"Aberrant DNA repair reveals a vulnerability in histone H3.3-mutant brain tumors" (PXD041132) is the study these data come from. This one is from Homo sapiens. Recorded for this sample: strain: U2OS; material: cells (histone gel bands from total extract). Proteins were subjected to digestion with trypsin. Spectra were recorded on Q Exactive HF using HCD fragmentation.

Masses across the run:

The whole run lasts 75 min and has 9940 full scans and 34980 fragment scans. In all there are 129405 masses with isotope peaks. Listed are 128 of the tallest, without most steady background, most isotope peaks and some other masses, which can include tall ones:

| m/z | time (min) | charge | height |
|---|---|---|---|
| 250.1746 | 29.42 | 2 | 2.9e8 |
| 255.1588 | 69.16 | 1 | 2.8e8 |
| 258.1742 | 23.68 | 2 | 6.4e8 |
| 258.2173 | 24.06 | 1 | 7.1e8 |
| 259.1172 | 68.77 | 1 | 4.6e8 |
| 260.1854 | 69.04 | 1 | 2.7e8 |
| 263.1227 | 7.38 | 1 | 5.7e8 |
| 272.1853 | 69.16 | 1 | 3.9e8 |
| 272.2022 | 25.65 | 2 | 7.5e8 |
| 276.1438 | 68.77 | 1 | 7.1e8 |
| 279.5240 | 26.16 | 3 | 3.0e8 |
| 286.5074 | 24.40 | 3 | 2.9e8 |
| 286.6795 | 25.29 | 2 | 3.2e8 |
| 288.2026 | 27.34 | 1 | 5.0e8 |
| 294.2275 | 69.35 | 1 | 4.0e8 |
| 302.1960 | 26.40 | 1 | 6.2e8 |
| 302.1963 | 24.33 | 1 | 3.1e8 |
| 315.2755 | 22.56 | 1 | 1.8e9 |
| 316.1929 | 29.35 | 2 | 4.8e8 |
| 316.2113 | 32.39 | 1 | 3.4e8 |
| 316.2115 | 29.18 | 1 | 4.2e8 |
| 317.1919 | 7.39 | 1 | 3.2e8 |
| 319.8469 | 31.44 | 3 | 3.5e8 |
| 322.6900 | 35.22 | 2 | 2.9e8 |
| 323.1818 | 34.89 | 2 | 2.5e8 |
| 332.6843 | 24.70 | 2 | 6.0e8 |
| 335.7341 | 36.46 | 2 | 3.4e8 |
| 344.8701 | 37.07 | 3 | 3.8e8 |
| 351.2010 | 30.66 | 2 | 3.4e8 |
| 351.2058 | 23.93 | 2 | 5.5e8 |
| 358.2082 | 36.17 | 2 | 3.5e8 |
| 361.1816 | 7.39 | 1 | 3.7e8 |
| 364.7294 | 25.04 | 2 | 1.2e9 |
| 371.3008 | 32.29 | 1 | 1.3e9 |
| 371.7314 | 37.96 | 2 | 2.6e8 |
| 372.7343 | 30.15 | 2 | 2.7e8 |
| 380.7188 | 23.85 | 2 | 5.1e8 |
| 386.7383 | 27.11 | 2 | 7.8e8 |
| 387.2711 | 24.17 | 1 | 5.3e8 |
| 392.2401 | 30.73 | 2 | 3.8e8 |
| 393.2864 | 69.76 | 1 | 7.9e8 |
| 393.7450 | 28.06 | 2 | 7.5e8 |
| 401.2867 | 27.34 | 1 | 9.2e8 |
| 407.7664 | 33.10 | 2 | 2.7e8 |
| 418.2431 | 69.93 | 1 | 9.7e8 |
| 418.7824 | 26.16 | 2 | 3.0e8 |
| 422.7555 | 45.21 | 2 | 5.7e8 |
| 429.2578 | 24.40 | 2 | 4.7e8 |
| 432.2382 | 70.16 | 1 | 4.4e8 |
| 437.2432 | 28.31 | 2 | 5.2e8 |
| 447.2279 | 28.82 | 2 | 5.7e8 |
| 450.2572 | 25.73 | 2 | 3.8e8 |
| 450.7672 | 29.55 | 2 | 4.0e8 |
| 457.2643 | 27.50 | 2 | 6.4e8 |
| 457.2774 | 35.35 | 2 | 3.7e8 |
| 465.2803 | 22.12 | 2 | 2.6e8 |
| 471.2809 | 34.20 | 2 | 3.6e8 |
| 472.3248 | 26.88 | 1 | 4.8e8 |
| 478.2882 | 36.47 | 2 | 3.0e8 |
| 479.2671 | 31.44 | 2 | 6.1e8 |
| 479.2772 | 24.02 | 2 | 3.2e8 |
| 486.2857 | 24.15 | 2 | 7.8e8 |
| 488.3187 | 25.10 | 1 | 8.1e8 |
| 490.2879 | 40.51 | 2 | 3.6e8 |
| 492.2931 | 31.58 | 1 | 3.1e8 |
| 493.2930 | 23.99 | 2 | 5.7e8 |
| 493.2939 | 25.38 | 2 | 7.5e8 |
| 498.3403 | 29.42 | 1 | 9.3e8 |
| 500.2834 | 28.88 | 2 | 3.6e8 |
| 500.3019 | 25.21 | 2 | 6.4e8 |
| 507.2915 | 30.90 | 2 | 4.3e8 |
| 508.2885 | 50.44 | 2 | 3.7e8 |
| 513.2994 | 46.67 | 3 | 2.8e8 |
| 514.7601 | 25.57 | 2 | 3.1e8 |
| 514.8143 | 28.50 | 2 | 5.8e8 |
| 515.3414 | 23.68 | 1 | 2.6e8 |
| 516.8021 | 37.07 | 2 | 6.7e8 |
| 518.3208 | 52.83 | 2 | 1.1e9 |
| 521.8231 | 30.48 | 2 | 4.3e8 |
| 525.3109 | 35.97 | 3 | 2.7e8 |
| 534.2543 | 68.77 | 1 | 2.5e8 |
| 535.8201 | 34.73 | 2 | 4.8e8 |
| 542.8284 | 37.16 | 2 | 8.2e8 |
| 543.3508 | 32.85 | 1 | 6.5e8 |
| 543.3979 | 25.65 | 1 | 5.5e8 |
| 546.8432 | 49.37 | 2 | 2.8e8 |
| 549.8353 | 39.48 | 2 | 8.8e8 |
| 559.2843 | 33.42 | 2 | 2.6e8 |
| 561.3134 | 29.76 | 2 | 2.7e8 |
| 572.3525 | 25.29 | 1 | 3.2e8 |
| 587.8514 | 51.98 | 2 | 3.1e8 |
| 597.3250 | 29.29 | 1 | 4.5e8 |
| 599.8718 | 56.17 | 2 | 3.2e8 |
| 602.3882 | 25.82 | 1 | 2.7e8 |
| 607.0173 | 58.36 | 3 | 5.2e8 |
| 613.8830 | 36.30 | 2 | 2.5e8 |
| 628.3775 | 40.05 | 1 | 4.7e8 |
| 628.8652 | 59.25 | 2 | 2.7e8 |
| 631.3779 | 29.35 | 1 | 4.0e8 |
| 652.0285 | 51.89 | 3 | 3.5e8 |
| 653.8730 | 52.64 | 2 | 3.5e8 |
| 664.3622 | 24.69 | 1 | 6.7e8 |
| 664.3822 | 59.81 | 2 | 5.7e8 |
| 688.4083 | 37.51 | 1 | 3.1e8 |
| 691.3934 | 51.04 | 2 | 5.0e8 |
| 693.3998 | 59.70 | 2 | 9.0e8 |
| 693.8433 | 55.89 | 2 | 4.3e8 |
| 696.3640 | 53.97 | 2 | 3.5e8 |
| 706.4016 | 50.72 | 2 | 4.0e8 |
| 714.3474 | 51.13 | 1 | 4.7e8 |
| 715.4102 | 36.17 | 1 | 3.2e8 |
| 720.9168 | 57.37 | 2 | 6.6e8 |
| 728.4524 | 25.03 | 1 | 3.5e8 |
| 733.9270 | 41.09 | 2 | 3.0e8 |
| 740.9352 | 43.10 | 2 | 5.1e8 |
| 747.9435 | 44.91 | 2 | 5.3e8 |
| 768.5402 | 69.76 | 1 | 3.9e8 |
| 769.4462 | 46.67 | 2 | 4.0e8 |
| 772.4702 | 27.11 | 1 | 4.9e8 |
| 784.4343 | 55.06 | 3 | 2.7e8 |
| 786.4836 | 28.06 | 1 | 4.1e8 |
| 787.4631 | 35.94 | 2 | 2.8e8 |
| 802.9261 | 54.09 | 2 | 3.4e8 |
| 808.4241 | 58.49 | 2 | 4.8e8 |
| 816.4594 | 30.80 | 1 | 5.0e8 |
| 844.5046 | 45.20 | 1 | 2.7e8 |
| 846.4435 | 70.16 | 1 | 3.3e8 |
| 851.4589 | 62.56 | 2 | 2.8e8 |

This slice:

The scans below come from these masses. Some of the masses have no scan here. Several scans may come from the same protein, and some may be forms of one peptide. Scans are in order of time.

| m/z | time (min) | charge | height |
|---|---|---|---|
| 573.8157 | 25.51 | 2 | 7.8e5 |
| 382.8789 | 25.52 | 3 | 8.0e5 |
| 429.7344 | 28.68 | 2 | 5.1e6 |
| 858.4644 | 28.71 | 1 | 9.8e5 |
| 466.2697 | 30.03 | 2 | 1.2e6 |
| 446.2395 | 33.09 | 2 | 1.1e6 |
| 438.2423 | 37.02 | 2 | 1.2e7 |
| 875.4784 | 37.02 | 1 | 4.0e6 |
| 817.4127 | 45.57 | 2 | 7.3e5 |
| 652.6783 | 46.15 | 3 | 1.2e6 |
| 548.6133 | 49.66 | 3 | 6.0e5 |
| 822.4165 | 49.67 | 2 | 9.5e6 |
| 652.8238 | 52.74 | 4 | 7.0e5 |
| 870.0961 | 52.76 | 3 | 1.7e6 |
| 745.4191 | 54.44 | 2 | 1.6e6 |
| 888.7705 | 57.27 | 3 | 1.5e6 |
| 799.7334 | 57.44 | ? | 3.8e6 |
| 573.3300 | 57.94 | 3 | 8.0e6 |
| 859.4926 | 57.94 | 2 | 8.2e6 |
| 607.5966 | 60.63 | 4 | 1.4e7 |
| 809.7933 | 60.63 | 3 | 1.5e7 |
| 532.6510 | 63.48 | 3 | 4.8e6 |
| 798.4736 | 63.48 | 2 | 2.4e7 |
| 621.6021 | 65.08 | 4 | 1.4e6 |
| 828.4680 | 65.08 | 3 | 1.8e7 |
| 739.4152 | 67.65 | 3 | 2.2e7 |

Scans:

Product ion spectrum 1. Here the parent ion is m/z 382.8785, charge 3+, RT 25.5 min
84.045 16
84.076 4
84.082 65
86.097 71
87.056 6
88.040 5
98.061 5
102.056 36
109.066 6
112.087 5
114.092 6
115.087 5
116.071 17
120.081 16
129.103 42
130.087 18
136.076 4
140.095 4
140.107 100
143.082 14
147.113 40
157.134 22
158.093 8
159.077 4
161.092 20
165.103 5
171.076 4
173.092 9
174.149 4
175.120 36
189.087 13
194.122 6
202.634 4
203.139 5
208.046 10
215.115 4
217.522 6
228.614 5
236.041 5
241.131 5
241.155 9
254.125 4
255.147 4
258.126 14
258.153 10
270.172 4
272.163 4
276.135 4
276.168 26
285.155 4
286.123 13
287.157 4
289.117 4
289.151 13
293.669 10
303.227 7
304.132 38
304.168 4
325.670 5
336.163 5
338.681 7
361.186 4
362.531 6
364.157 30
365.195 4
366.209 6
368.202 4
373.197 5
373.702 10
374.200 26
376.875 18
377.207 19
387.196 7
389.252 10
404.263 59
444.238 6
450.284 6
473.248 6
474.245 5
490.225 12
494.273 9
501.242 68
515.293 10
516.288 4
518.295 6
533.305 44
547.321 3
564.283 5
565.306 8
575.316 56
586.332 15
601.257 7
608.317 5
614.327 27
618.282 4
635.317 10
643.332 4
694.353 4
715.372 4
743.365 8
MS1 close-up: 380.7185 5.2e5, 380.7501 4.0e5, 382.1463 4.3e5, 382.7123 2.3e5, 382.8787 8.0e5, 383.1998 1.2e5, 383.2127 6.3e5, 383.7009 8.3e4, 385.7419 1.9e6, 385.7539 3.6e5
Match: TRENLEKTR
Conf.: 99%
Alternatives: none
Fragment annotation: 86.097 imm L/I; 501.242 b4; 84.082 imm K-17; 404.263 y3; 533.305 y4; 102.056 imm E; 175.120 y1; 614.327 b5; 276.168 y2; 377.207 p-17^3+; 376.875 p-18^3+; 84.045 imm E-18; 586.332 a5; 515.293 y4-18; 258.153 b2; 743.365 b6; 158.093 y1-17; 387.196 b3; 194.122 y3-17^2+; 87.056 imm N; 473.248 a4; 112.087 imm R-17; 241.131 b2-17; 202.634 y3^2+; 715.372 a6

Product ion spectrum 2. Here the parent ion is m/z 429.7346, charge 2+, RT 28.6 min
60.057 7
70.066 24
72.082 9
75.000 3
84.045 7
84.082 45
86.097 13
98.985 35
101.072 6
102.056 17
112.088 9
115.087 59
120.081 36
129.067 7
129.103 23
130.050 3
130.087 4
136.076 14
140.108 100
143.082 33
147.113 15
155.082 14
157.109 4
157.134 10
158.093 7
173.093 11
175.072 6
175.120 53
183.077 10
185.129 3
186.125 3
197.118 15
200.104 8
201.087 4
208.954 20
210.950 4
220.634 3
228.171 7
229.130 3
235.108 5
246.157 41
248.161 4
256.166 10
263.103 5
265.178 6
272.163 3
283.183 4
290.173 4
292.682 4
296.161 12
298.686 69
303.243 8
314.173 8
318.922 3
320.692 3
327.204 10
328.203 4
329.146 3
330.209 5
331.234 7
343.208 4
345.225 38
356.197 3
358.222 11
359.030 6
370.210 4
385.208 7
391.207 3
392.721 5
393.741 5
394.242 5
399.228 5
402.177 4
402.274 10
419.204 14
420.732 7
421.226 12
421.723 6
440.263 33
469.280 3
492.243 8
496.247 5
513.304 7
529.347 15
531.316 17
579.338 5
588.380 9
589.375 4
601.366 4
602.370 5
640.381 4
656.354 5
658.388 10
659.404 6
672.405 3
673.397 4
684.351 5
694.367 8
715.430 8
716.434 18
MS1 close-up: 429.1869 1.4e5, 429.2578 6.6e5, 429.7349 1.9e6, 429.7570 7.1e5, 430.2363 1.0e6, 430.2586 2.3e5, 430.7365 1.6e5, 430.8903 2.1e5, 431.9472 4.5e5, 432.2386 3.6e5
Match: FDRPPAR
Conf.: 90%
Alternatives: none
Fragment annotation: 298.686 y5^2+; 175.120 y1; 246.157 y2; 120.081 imm F; 440.263 y4; 70.066 imm P; 419.204 b3; 112.088 imm R-17; 694.367 y6-17; 420.732 p-18^2+; 158.093 y1-17; 684.351 b6; 656.354 a6; 235.108 a2; 263.103 b2; 579.338 y5-17; 157.109 y1-18; 290.173 y5-17^2+; 402.177 b3-17; 343.208 y3; 391.207 a3; 356.197 y6^2+; 229.130 y2-17; 220.634 y4^2+

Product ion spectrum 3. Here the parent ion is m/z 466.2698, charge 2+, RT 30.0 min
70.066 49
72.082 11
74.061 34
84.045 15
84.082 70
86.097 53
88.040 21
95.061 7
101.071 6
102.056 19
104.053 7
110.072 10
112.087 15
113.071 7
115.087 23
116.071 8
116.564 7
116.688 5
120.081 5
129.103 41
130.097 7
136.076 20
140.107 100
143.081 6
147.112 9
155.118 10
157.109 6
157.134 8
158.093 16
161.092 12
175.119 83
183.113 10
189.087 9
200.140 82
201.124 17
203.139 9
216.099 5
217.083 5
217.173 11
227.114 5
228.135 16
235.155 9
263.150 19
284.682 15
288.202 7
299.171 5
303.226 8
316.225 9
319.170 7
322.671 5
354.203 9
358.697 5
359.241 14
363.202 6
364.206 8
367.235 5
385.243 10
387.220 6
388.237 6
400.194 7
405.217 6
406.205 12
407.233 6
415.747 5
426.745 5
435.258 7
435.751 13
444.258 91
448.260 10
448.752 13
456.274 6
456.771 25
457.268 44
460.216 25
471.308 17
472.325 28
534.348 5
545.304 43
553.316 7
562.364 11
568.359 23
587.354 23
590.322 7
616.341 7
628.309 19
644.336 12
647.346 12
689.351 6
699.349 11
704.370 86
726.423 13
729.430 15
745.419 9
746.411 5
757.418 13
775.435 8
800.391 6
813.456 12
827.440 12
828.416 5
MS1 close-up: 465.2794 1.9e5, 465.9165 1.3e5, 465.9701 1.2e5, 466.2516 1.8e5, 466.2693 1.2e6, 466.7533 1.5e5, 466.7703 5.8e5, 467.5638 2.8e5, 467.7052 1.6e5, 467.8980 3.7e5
Match: TSRDK(+56.03)LR
Conf.: 90%
Alternatives: none
Fragment annotation: 175.119 y1; 86.097 imm L/I; 457.268 p-18^2+; 74.061 a1; 472.325 y3; 460.216 b4; 587.354 y4; 88.040 imm D; 158.093 y1-17; 112.087 imm R-17; 729.430 a6; 757.418 b6; 726.423 y5-17; 161.092 a2; 644.336 b5; 813.456 y6-17; 189.087 b2; 288.202 y2; 616.341 a5; 407.233 y6-17^2+; 157.109 y1-18; 322.671 b5^2+; 415.747 y6^2+

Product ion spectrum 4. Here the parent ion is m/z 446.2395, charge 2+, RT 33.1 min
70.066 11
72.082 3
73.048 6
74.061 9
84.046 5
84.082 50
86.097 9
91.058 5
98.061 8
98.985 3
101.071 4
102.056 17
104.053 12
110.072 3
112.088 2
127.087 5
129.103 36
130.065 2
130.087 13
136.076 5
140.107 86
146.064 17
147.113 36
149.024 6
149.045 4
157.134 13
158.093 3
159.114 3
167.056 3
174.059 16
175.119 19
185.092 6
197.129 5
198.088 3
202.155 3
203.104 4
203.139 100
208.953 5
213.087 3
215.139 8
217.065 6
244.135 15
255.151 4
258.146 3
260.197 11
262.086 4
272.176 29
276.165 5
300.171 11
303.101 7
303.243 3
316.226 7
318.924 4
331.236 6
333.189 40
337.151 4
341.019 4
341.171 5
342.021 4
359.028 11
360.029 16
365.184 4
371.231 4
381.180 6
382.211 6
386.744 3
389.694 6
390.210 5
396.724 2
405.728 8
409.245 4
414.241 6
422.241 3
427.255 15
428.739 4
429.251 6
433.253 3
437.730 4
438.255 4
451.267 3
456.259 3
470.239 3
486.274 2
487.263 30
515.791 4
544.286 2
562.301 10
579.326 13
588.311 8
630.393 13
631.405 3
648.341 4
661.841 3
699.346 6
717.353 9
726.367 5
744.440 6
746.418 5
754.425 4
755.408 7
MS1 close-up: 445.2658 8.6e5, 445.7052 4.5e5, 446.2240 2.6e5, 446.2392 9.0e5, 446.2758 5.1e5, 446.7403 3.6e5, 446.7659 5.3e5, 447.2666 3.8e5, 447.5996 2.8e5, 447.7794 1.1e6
Match: M(+15.99)NK(+56.03)LGTR
Conf.: 40%
Alternatives: none
Fragment annotation: 333.189 y3; 175.119 y1; 630.393 y5; 104.053 imm M; 86.097 imm L/I; 717.353 b6; 74.061 imm T; 744.440 y6; 429.251 y4-17; 699.346 b6-18; 414.241 p-64^2+; 382.211 b3-64; 276.165 y2; 262.086 b2; 437.730 p-17^2+; 198.088 b2-64; 158.093 y1-17; 112.088 imm R-17

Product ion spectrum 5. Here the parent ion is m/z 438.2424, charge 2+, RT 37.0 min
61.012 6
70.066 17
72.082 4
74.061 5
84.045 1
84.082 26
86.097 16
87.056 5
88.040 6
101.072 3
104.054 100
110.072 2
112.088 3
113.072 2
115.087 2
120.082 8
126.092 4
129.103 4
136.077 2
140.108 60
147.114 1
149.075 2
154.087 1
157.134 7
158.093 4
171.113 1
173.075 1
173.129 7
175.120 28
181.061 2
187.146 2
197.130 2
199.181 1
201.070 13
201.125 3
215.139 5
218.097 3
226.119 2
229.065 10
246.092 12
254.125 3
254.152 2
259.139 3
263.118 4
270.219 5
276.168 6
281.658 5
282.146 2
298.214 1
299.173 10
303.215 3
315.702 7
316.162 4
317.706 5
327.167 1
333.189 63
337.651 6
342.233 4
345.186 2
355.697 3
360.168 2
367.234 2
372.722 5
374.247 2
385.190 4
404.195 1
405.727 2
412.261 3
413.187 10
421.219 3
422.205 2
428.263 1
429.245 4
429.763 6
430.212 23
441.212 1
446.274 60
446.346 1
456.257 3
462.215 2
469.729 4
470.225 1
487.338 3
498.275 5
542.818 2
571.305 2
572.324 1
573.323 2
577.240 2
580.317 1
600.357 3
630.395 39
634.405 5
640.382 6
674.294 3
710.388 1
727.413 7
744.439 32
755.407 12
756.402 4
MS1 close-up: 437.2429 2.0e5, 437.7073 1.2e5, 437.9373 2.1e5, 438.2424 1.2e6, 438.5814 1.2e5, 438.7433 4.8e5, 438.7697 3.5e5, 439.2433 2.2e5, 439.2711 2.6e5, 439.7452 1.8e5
Match: MNK(+56.03)LGTR
Conf.: 90%
Alternatives: none
Fragment annotation: 104.054 imm M; 333.189 y3; 446.274 y4; 630.395 y5; 744.439 y6; 175.120 y1; 430.212 b3; 86.097 imm L/I; 246.092 b2; 299.173 int. NK(+56.03); 229.065 b2-17; 413.187 b3-17; 315.702 y5^2+; 727.413 y6-17; 276.168 y2; 270.219 int. K(+56.03)L-28; 87.056 imm N; 74.061 imm T; 372.722 y6^2+; 158.093 y1-17; 316.162 y3-17; 218.097 a2; 259.139 y2-17; 112.088 imm R-17; 298.214 int. K(+56.03)L; 428.263 y4-18; 171.113 int. LG

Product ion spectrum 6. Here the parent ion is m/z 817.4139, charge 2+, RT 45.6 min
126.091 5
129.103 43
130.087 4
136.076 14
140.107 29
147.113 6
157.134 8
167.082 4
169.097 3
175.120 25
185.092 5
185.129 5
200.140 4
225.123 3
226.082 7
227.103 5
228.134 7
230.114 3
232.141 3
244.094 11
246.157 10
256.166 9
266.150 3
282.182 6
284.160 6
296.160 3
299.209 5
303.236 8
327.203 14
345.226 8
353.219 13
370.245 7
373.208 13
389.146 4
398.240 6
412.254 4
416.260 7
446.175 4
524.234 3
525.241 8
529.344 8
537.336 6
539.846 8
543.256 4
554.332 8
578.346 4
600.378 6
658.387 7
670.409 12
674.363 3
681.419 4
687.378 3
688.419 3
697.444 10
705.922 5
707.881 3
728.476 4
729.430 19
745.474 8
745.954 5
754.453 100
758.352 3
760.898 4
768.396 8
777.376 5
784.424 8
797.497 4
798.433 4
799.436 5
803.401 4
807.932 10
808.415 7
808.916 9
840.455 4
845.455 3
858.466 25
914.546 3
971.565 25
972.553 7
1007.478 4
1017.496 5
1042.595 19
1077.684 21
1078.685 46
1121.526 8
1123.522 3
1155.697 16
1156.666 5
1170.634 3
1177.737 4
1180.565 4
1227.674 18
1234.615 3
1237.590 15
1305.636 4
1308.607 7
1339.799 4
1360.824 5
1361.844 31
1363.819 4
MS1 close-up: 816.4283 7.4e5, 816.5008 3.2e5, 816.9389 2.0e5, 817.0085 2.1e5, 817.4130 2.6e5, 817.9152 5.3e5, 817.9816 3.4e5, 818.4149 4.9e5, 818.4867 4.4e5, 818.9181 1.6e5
Match: ENYGQK(+56.03)EAEK(+56.03)VAR
Conf.: 90%
Alternatives: none
Fragment annotation: 175.120 y1; 858.466 y7; 1042.595 y8; 729.430 y6; 1227.674 y10; 136.076 imm Y; 244.094 b2; 246.157 y2; 808.916 p-18^2+ M+1; 345.226 y3; 529.344 y4; 658.387 y5; 808.415 p-18^2+; 226.082 b2-18; 840.455 y7-18; 389.146 b3-18; 446.175 b4-18; 758.352 b6-18

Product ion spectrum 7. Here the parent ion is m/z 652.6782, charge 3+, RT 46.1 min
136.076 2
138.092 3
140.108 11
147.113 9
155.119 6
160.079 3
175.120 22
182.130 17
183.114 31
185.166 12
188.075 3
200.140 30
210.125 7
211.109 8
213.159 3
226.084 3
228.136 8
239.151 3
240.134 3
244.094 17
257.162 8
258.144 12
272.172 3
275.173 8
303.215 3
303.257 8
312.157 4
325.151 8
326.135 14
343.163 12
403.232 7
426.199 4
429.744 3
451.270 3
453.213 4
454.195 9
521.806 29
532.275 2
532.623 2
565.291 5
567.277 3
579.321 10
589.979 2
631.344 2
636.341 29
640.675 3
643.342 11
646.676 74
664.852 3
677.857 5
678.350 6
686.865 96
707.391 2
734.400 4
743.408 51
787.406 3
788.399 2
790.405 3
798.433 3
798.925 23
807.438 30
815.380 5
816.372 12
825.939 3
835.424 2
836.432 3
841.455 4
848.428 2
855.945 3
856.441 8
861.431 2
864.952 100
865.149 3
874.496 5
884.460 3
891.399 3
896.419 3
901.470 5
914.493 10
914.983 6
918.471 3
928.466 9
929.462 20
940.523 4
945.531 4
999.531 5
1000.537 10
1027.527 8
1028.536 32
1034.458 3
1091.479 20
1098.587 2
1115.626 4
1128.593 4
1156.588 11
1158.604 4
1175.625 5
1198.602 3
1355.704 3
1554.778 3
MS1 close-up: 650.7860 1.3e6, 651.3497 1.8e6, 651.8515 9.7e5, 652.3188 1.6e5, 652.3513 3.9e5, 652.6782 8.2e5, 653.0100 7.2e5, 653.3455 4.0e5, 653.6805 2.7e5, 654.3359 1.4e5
Match: QVDQLTNDK(+56.03)ARVEVER
Conf.: 90%
Alternatives: none
Fragment annotation: 864.952 y14^2+; 686.865 y11^2+; 646.676 p-18^3+; 743.408 y12^2+; 807.438 y13^2+; 200.140 a2; 636.341 y10^2+; 521.806 y8^2+; 798.925 y13-17^2+; 175.120 y1; 244.094 int. DQ; 326.135 b3-17; 343.163 b3; 579.321 y9^2+; 914.493 y15^2+; 454.195 b4-17; 228.136 b2; 325.151 b3-18; 856.441 y14-17^2+; 211.109 b2-17; 210.125 b2-18; 403.232 y3; 678.350 y11-17^2+; 677.857 y11-18^2+; 734.400 y12-18^2+; 453.213 b4-18; 841.455 y7-17; 855.945 y14-18^2+; 429.744 y7^2+; 896.419 b8-18; 1355.704 y11-17; 567.277 b5-17; 798.433 y13-18^2+; 631.344 y5; 532.275 y4

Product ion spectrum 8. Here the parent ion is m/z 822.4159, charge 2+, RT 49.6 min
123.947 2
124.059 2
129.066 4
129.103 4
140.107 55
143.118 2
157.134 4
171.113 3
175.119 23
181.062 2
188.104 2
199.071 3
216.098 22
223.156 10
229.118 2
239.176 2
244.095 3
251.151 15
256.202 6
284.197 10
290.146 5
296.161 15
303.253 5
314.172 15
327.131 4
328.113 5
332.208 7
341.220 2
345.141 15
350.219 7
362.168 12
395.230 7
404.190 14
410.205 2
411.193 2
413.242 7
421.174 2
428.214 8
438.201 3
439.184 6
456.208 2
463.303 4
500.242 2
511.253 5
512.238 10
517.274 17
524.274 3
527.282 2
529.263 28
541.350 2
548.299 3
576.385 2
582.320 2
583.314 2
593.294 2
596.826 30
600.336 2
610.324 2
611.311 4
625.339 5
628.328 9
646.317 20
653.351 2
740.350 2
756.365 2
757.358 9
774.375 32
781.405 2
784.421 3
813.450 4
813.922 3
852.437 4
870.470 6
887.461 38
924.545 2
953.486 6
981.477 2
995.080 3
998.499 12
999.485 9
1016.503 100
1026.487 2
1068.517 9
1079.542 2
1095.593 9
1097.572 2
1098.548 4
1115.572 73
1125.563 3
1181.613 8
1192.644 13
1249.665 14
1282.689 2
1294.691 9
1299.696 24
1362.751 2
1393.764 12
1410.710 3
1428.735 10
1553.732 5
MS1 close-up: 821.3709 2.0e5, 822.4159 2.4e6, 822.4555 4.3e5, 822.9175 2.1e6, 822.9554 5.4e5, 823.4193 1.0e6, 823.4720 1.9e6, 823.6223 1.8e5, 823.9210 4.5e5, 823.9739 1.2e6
Match: TNEK(+56.03)VELQELNDR
Conf.: 90%
Alternatives: none
Fragment annotation: 1016.503 y8; 1115.572 y9; 887.461 y7; 774.375 y6; 529.263 b4; 1299.696 y10; 175.119 y1; 216.098 b2; 646.317 y5; 517.274 y4; 296.161 int. EK(+56.03)-18; 345.141 b3; 314.172 int. EK(+56.03); 404.190 y3; 1428.735 y11; 512.238 b4-17; 284.197 int. K(+56.03)V; 628.328 b5; 999.485 y8-17; 428.214 int. NEK(+56.03); 413.242 int. EK(+56.03)V; 395.230 int. EK(+56.03)V-18; 256.202 int. K(+56.03)V-28; 328.113 b3-17; 511.253 b4-18; 290.146 y2; 611.311 b5-17; 327.131 b3-18; 1098.548 y9-17; 244.095 int. NE; 199.071 b2-17; 610.324 b5-18; 410.205 int. NEK(+56.03)-18; 740.350 b6-17; 229.118 int. VE; 756.365 y6-18; 600.336 a5; 188.104 a2; 500.242 y4-17; 527.282 int. NEK(+56.03)V

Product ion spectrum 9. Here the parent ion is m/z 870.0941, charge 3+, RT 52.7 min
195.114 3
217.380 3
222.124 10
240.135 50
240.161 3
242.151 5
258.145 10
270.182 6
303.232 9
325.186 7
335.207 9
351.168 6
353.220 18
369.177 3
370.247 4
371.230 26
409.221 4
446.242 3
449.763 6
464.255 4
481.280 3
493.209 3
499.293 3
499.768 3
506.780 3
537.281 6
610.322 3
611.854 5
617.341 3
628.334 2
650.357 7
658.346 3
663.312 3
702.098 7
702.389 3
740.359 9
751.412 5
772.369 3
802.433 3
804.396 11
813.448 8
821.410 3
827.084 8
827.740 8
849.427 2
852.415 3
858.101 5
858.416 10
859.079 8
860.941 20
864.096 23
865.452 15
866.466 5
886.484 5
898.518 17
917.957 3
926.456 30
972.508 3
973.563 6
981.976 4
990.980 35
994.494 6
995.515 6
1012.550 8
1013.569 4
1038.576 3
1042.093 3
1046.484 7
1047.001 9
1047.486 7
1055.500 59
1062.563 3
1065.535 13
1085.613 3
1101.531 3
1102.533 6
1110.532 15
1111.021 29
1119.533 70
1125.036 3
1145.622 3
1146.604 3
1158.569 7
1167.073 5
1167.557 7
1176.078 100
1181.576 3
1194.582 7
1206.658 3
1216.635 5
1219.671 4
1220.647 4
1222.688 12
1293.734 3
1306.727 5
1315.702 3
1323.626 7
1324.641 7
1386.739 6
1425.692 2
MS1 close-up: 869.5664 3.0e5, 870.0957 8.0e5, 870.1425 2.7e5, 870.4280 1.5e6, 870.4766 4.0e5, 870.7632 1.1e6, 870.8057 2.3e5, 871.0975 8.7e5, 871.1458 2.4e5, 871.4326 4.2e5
Match: EKLQEEMLQREEAENTLQSFR
Conf.: 99%
Alternatives: none
Fragment annotation: 1176.078 y19^2+; 1119.533 y18^2+; 1055.500 y17^2+; 240.135 b2-18; 990.980 y16^2+; 926.456 y15^2+; 1111.021 y18-17^2+; 371.230 b3; 864.096 p-18^3+; 860.941 y14^2+; 353.220 b3-18; 1110.532 y18-18^2+; 865.452 y7; 1065.535 y9; 804.396 y13^2+; 258.145 b2; 740.359 y12^2+; 1047.001 y17-17^2+; 827.084 y20^3+; 1167.557 y19-17^2+; 650.357 y5; 1324.641 y11 M+1; 1046.484 y17-18^2+; 1194.582 y10; 1323.626 y11; 994.494 y8; 537.281 y4; 242.151 int. LQ; 1167.073 y19-18^2+; 751.412 y6; 409.221 y3; 981.976 y16-18^2+; 370.247 int. KLQ; 917.957 y15-17^2+; 481.280 b4-18; 852.415 y14-17^2+; 610.322 b5-18; 499.293 b4; 772.369 b12^2+; 628.334 b5

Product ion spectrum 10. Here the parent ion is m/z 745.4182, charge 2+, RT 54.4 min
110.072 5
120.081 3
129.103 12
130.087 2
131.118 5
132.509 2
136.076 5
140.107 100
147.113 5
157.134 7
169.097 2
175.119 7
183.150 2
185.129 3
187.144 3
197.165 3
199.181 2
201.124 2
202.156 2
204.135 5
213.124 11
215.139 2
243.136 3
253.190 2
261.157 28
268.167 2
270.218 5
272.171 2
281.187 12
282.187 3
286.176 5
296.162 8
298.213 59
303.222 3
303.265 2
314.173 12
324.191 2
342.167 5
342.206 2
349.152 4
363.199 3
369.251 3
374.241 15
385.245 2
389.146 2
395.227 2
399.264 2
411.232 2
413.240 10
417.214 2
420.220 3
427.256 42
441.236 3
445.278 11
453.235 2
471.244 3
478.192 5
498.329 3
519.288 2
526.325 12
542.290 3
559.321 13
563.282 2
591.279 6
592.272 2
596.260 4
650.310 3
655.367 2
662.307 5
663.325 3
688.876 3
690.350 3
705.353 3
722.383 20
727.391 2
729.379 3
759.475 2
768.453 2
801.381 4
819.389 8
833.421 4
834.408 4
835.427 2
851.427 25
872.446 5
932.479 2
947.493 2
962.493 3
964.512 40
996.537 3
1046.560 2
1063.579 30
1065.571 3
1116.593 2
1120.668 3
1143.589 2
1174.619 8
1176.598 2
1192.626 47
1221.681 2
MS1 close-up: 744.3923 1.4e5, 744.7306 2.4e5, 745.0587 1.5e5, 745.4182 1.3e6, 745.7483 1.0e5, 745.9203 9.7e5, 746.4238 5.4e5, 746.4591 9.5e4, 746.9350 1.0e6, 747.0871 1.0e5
Match: LK(+56.03)EVLEYNAIGGK
Conf.: 90%
Alternatives: none
Fragment annotation: 298.213 b2; 1192.626 y11; 427.256 b3; 964.512 y9; 1063.579 y10; 261.157 y3; 851.427 y8; 722.383 y7; 374.241 y4; 559.321 y6; 129.103 y1-18; 314.173 int. K(+56.03)E; 526.325 b4; 281.187 b2-17; 445.278 y5; 413.240 int. K(+56.03)EV; 296.162 int. K(+56.03)E-18; 1174.619 y11-18; 157.134 int. AI-28; 478.192 int. EYNA; 204.135 y2; 270.218 a2; 286.176 int. K(+56.03)E-28; 136.076 imm Y; 147.113 y1; 834.408 y8-17; 833.421 y8-18; 349.152 int. YNA; 498.329 a4; 185.129 int. AI; 471.244 int. EVLE; 688.876 y12^2+; 243.136 int. LE; 542.290 y6-17; 705.353 y7-17; 947.493 y9-17; 130.087 y1-17; 1116.593 b9; 768.453 b6; 215.139 int. LE-28; 342.206 int. EVL; 395.227 int. K(+56.03)EV-18; 399.264 a3; 417.214 y8-18^2+; 324.191 int. EVL-18; 1046.560 y10-17

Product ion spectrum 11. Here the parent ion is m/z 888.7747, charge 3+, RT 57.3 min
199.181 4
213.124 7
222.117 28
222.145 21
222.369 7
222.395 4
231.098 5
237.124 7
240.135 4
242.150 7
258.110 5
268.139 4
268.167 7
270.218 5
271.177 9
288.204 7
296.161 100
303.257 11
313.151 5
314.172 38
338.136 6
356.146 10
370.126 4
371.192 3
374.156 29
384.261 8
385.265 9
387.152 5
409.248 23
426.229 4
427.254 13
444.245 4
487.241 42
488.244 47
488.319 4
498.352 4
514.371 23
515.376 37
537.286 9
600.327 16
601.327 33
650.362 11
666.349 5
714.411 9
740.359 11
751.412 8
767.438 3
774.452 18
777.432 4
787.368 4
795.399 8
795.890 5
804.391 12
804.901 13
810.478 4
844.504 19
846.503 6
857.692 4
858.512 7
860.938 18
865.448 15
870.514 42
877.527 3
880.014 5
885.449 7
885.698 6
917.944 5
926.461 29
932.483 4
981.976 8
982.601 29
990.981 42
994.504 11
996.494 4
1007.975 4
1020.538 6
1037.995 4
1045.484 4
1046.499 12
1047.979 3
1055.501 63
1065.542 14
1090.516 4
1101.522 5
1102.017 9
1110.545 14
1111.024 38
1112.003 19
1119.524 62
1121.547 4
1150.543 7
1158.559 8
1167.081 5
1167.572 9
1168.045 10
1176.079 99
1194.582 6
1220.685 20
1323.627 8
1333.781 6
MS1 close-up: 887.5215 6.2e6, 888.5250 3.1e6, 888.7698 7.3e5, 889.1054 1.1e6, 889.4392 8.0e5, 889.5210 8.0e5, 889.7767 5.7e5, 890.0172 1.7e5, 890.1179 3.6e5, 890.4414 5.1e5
Against scan 9, this peptide measures about 56.04 Da heavier. Shared peaks include that scan's y12^2+, y13^2+, y14^2+, y15^2+, y16^2+, y17^2+, y18^2+ and y19^2+.
Match: EK(+56.03)LQEEMLQREEAENTLQSFR
Conf.: 85%
Alternatives: none
Fragment annotation: 296.161 b2-18; 1176.079 y19^2+; 1055.501 y17^2+; 1119.524 y18^2+; 990.981 y16^2+; 314.172 b2; 1111.024 y18-17^2+; 926.461 y15^2+; 409.248 b3-18; 860.938 y14^2+; 865.448 y7; 1065.542 y9; 427.254 b3; 1046.499 y17-18^2+; 804.391 y13^2+; 740.359 y12^2+; 994.504 y8; 650.362 y5; 537.286 y4; 1167.572 b9-18; 795.399 b6-18; 981.976 y16-18^2+; 1323.627 y11; 751.412 y6; 242.150 int. LQ; 1194.582 y10; 1167.081 y19-18^2+; 258.110 int. QE; 795.890 y13-17^2+; 666.349 b5-18; 387.152 int. QEE; 917.944 y15-17^2+; 1007.975 b16^2+; 371.192 int. LQE

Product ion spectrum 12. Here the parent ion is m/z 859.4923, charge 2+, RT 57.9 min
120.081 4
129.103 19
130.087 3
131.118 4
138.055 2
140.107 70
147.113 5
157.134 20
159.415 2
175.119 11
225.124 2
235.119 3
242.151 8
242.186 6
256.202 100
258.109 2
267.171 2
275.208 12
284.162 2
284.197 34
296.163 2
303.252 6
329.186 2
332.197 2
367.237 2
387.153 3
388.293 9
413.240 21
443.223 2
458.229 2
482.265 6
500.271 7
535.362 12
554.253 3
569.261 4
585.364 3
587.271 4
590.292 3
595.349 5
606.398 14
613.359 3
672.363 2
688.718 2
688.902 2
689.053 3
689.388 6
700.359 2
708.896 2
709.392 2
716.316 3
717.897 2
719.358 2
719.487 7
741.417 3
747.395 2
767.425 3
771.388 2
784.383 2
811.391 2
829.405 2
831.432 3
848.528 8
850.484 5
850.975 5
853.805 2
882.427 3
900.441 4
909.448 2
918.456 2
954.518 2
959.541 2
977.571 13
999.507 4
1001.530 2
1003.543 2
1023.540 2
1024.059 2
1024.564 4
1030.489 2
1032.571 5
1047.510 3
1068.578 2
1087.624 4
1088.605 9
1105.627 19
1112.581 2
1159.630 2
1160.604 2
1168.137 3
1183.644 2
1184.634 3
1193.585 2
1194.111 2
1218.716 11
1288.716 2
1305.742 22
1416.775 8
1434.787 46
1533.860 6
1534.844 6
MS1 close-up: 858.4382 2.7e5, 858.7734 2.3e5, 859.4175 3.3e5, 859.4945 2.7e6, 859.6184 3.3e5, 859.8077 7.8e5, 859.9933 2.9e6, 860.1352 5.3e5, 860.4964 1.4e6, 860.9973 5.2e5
Match: K(+56.03)VESLQEEIAFLKK
Conf.: 90%
Alternatives: none
Fragment annotation: 256.202 a2; 1434.787 y12; 284.197 b2; 1305.742 y11; 413.240 b3; 157.134 a1; 129.103 y1-18; 1105.627 y9; 606.398 y5; 977.571 y8; 275.208 y2; 535.362 y4; 1218.716 y10; 1088.605 y9-17; 388.293 y3; 848.528 y7; 1416.775 y12-18; 242.151 int. LQ; 500.271 b4; 719.487 y6; 482.265 b4-18; 1533.860 y13; 242.186 int. LK; 147.113 y1; 595.349 b5-18; 850.484 p-18^2+; 850.975 p-17^2+; 999.507 b8; 1087.624 y9-18; 120.081 imm F; 613.359 b5; 741.417 b6; 387.153 int. QEE; 767.425 y13^2+; 130.087 y1-17; 585.364 a5; 717.897 y12^2+; 267.171 b2-17; 709.392 y12-17^2+; 1112.581 b9; 458.229 int. ESLQ; 1288.716 y11-17; 258.109 int. QE; 332.197 int. IAF; 708.896 y12-18^2+

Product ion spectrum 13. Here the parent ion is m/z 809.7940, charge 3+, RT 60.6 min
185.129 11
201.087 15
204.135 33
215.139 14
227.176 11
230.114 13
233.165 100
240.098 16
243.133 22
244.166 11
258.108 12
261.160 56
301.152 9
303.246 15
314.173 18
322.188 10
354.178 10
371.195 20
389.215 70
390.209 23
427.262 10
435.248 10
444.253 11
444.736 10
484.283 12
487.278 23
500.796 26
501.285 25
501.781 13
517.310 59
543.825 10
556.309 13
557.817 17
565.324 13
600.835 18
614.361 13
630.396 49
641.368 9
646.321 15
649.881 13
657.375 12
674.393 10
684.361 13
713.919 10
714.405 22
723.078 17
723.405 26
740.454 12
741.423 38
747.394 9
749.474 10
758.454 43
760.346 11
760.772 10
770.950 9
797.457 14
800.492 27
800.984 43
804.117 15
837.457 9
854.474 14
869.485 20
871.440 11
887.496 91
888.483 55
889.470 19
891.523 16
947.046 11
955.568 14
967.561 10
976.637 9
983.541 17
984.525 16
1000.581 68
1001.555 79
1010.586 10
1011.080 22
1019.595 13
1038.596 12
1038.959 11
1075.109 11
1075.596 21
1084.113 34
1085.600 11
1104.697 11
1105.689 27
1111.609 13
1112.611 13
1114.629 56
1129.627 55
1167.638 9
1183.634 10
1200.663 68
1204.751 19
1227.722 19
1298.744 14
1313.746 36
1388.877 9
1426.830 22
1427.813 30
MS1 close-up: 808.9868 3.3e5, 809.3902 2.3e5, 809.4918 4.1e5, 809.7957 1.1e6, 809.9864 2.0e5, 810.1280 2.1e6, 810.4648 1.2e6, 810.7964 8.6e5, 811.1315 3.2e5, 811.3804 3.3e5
Match: FLEQQNKILLAELEQLKGQGK
Conf.: 99%
Alternatives: none
Fragment annotation: 233.165 a2; 887.496 y8; 1001.555 b8; 389.215 y4; 1200.663 y11; 1000.581 y9; 517.310 y5; 261.160 b2; 1114.629 b9; 1129.627 y10; 630.396 y6; 758.454 y7; 741.423 y7-17; 1313.746 y12; 1084.113 y19^2+; 204.135 y2; 500.796 y9^2+; 390.209 b3; 243.133 int. LE; 714.405 b12^2+; 1426.830 y13; 1011.080 b17-18^2+; 1075.596 y19-17^2+; 869.485 y8-18; 371.195 int. LEQ; 1227.722 b10; 314.173 int. LAE; 600.835 y11^2+; 723.078 y19^3+; 557.817 b9^2+; 983.541 b8-18; 891.523 y16^2+; 984.525 b8-17; 240.098 int. EQ-18; 646.321 b5; 804.117 p-17^3+; 201.087 int. AE; 955.568 y17^2+; 215.139 int. LE-28; 1298.744 b11; 1112.611 b19^2+; 614.361 b10^2+; 556.309 y10-18^2+; 1111.609 y10-18; 649.881 b11^2+; 565.324 y10^2+; 1019.595 y18^2+; 230.114 int. EQ-28; 258.108 int. EQ; 657.375 y12^2+; 227.176 int. IL; 444.253 y8^2+; 185.129 int. LA; 871.440 b7-17; 1075.109 y19-18^2+; 1010.586 y18-18^2+; 1183.634 y11-17; 713.919 y13^2+; 435.248 y8-18^2+; 760.772 y20^3+; 444.736 b7^2+; 641.368 b11-17^2+; 770.950 b13^2+

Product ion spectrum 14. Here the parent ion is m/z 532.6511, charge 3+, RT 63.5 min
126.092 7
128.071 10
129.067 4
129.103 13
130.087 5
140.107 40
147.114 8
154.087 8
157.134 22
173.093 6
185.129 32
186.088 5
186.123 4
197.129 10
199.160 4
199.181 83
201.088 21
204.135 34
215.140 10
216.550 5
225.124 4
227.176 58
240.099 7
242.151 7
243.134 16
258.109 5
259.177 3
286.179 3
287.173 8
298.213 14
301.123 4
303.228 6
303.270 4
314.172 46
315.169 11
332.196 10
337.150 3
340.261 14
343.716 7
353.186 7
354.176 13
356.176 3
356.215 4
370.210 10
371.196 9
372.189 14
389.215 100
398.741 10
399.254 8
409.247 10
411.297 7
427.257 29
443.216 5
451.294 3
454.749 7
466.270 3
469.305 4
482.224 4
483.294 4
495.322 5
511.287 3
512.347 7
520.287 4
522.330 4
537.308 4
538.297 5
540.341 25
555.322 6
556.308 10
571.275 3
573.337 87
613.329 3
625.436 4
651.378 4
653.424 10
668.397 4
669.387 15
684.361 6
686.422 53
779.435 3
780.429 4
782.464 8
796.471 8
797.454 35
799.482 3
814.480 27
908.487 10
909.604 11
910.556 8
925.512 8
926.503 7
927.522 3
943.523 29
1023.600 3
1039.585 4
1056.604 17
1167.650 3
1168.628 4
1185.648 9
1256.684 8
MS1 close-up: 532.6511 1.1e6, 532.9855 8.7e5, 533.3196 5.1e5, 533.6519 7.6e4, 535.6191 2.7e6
Match: ILLAELEQLK(+56.03)GQGK
Conf.: 90%
Alternatives: none
Fragment annotation: 389.215 y4; 573.337 y5; 199.181 a2; 227.176 b2; 686.422 y6; 314.172 int. LAE; 797.454 y7-17; 204.135 y2; 185.129 int. LA; 427.257 int. LLAE; 943.523 y8; 814.480 y7; 540.341 b5; 157.134 int. LA-28; 201.088 int. AE; 1056.604 y9; 243.134 int. EL; 340.261 b3; 298.213 int. LK(+56.03); 372.189 y4-17; 129.103 y1-18; 315.169 y3-17; 556.308 y5-17; 332.196 y3; 653.424 b6; 370.210 int. K(+56.03)GQ; 215.140 int. EL-28; 1185.648 y10; 371.196 int. LEQ; 925.512 y8-18; 1256.684 y11; 782.464 b7; 287.173 y5^2+; 147.114 y1; 926.503 y8-17; 353.186 int. LEQ-18; 512.347 a5; 240.099 int. EQ-18; 343.716 y6^2+; 242.151 int. QL; 411.297 b4; 173.093 int. AE-28; 443.216 int. AELE; 258.109 int. EQ; 130.087 y1-17; 186.088 int. GQ; 483.294 int. QLK(+56.03)G; 186.123 y2-18; 225.124 int. EL-18; 1039.585 y9-17; 522.330 b5-18; 1168.628 y10-17; 1167.650 y10-18

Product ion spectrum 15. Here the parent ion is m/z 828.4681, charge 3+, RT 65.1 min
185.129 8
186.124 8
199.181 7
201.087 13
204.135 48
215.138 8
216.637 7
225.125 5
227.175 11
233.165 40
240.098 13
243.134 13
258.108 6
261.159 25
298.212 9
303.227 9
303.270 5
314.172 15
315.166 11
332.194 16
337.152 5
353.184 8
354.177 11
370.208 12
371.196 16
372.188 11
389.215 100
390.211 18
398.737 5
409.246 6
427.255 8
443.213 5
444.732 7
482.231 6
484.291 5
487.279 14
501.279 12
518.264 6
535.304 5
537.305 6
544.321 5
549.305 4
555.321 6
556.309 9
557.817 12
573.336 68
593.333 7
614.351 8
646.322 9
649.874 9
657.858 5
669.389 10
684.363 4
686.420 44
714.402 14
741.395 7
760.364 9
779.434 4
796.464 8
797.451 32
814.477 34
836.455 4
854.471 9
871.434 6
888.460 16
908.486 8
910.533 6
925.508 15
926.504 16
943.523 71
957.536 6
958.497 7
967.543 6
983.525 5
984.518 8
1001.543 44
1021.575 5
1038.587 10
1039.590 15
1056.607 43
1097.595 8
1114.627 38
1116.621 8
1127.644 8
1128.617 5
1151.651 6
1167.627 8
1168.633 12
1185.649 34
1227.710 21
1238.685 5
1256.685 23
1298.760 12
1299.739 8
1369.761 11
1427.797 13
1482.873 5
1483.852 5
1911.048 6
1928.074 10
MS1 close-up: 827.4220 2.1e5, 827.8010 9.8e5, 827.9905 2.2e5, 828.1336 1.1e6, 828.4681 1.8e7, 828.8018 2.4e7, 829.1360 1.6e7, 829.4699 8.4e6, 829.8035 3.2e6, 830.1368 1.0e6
Against scan 13, this peptide measures about 56.02 Da heavier. Shared peaks include that scan's b9, b9^2+, b10, b11, b11^2+, b12^2+, y2 and y4. Moved by the same mass: that scan's y5 to 573.336, y6 to 686.420, y7 to 814.477, y8 to 943.523, y9 to 1056.607.
Match: FLEQQNKILLAELEQLK(+56.03)GQGK
Conf.: 90%
Alternatives: none
Fragment annotation: 389.215 y4; 943.523 y8; 573.336 y5; 204.135 y2; 1001.543 b8; 686.420 y6; 1056.607 y9; 233.165 a2; 1114.627 b9; 814.477 y7; 1185.649 y10; 797.451 y7-17; 261.159 b2; 1256.685 y11; 1227.710 b10; 371.196 int. LEQ; 888.460 b7; 926.504 y8-17; 332.194 y3; 925.508 y8-18; 314.172 int. LAE; 1039.590 y9-17; 714.402 b12^2+; 1427.797 b12; 201.087 int. AE; 240.098 int. EQ-18; 243.134 int. LE; 557.817 b9^2+; 1298.760 b11; 370.208 int. K(+56.03)GQ; 501.279 b8^2+; 1168.633 y10-17; 227.175 int. IL; 372.188 b3-18; 1369.761 y12; 315.166 y3-17; 669.389 y6-17; 1038.587 y9-18; 646.322 b5; 649.874 b11^2+; 556.309 y5-17; 298.212 int. LK(+56.03); 760.364 b6; 186.124 y2-18; 353.184 int. LEQ-18; 1167.627 y10-18; 984.518 b8-17; 215.138 int. LE-28; 185.129 int. LA; 427.255 int. LLAE; 1097.595 b9-17; 593.333 y10^2+; 199.181 int. IL-28; 444.732 b7^2+; 258.108 int. EQ; 518.264 b4; 871.434 b7-17; 1911.048 b16; 910.533 y16-18^2+; 484.291 int. QNKI; 983.525 b8-18; 225.125 int. LE-18; 443.213 int. AELE; 1238.685 y11-18; 549.305 b9-17^2+

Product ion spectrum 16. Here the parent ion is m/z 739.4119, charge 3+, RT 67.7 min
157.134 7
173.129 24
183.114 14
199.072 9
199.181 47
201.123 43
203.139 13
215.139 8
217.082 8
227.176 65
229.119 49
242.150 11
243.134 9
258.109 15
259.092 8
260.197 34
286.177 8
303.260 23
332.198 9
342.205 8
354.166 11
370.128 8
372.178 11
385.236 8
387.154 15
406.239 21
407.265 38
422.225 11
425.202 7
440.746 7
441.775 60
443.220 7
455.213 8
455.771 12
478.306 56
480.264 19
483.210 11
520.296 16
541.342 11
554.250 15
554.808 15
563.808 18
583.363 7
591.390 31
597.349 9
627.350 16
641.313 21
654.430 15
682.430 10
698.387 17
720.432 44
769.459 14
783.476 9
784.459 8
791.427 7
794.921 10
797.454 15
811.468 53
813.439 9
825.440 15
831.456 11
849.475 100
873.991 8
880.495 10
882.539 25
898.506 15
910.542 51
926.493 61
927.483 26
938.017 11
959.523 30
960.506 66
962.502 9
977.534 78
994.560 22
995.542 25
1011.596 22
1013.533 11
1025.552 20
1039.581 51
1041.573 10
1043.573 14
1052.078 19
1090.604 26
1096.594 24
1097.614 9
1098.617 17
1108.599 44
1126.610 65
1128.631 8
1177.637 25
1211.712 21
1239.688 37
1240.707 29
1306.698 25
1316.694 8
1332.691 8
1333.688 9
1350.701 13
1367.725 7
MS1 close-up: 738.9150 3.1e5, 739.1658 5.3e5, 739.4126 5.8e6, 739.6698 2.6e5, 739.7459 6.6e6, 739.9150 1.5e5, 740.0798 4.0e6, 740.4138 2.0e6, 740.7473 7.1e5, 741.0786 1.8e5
Match: LDLERK(+56.03)VESLQEEIAFLK
Conf.: 90%
Alternatives: none
Fragment annotation: 849.475 y7; 977.534 y8; 960.506 y8-17; 1126.610 b9; 478.306 y4; 811.468 b6; 910.542 b7; 1039.581 b8; 229.119 b2; 720.432 y6; 1108.599 b9-18; 201.123 a2; 407.265 y3; 1239.688 b10; 260.197 y2; 591.390 y5; 959.523 y8-18; 1090.604 y9; 882.539 a7; 1306.698 y11; 1177.637 y10; 994.560 y16^2+; 406.239 b6^2+; 1052.078 y17^2+; 480.264 y8-18^2+; 563.808 b9^2+; 1098.617 a9; 627.350 b5; 520.296 b8^2+; 554.808 b9-18^2+; 258.109 int. QE; 387.154 int. QEE; 1043.573 y17-17^2+; 455.771 b7^2+; 354.166 int. EEI-18; 938.017 y15^2+; 831.456 y7-18; 242.150 int. LQ; 372.178 int. EEI; 813.439 b13^2+; 199.072 int. ES-18; 243.134 int. LE; 783.476 a6; 332.198 int. IAF; 217.082 int. ES; 259.092 int. EE; 342.205 b3; 215.139 int. LE-28

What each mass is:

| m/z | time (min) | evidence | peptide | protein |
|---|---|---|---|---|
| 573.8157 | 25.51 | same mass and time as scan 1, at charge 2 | TRENLEKTR | CAVIN1 |
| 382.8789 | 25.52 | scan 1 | TRENLEKTR | CAVIN1 |
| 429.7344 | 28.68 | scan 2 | FDRPPAR | SRSF7 |
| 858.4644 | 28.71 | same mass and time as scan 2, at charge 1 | FDRPPAR | SRSF7 |
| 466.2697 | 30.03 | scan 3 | TSRDK(+56.03)LR | CAVIN1 |
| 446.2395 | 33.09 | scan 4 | M(+15.99)NK(+56.03)LGTR (only a guess) | CAVIN1, if the peptide is right |
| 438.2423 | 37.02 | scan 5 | MNK(+56.03)LGTR | CAVIN1 |
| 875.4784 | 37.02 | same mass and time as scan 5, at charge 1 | MNK(+56.03)LGTR | CAVIN1 |
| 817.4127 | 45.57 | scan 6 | ENYGQK(+56.03)EAEK(+56.03)VAR | FDPS |
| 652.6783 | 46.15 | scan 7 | QVDQLTNDK(+56.03)ARVEVER | VIM |
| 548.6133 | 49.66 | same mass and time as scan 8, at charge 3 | TNEK(+56.03)VELQELNDR | VIM (or a close relative) |
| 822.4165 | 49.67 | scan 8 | TNEK(+56.03)VELQELNDR | VIM (or a close relative) |
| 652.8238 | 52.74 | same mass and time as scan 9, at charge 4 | EKLQEEMLQREEAENTLQSFR | VIM |
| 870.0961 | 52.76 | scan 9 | EKLQEEMLQREEAENTLQSFR | VIM |
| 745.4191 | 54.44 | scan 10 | LK(+56.03)EVLEYNAIGGK | FDPS |
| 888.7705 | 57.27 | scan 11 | EK(+56.03)LQEEMLQREEAENTLQSFR | VIM |
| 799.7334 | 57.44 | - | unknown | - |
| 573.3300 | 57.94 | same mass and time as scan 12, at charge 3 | K(+56.03)VESLQEEIAFLKK | VIM |
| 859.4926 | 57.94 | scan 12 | K(+56.03)VESLQEEIAFLKK | VIM |
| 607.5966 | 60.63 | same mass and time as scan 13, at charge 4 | FLEQQNKILLAELEQLKGQGK | VIM |
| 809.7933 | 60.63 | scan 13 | FLEQQNKILLAELEQLKGQGK | VIM |
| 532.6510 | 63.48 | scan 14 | ILLAELEQLK(+56.03)GQGK | VIM |
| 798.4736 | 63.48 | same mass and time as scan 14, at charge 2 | ILLAELEQLK(+56.03)GQGK | VIM |
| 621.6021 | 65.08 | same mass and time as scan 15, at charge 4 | FLEQQNKILLAELEQLK(+56.03)GQGK | VIM |
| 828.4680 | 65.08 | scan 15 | FLEQQNKILLAELEQLK(+56.03)GQGK | VIM |
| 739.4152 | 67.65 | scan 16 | LDLERK(+56.03)VESLQEEIAFLK | VIM |

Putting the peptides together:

- Scans 1, 3 and 5: 3 peptides of Caveolae-associated protein 1 (CAVIN1, Q6NZI2). These scans cover residues 248-256, 274-280 and 292-298 of its 390 residues. Scan 4 may belong here too.
- Scans 6 and 10: 2 peptides of Farnesyl pyrophosphate synthase (FDPS, P14324). These scans cover residues 111-123 and 354-366 of its 419 residues.
- Scans 7, 8, 9, 11, 12, 13, 14, 15 and 16: 7 peptides of Vimentin (VIM, P08670). These scans cover residues 101-113, 123-143, 160-175, 187-207 and 218-236 of its 466 residues. 1 of the peptides could also come from a close relative.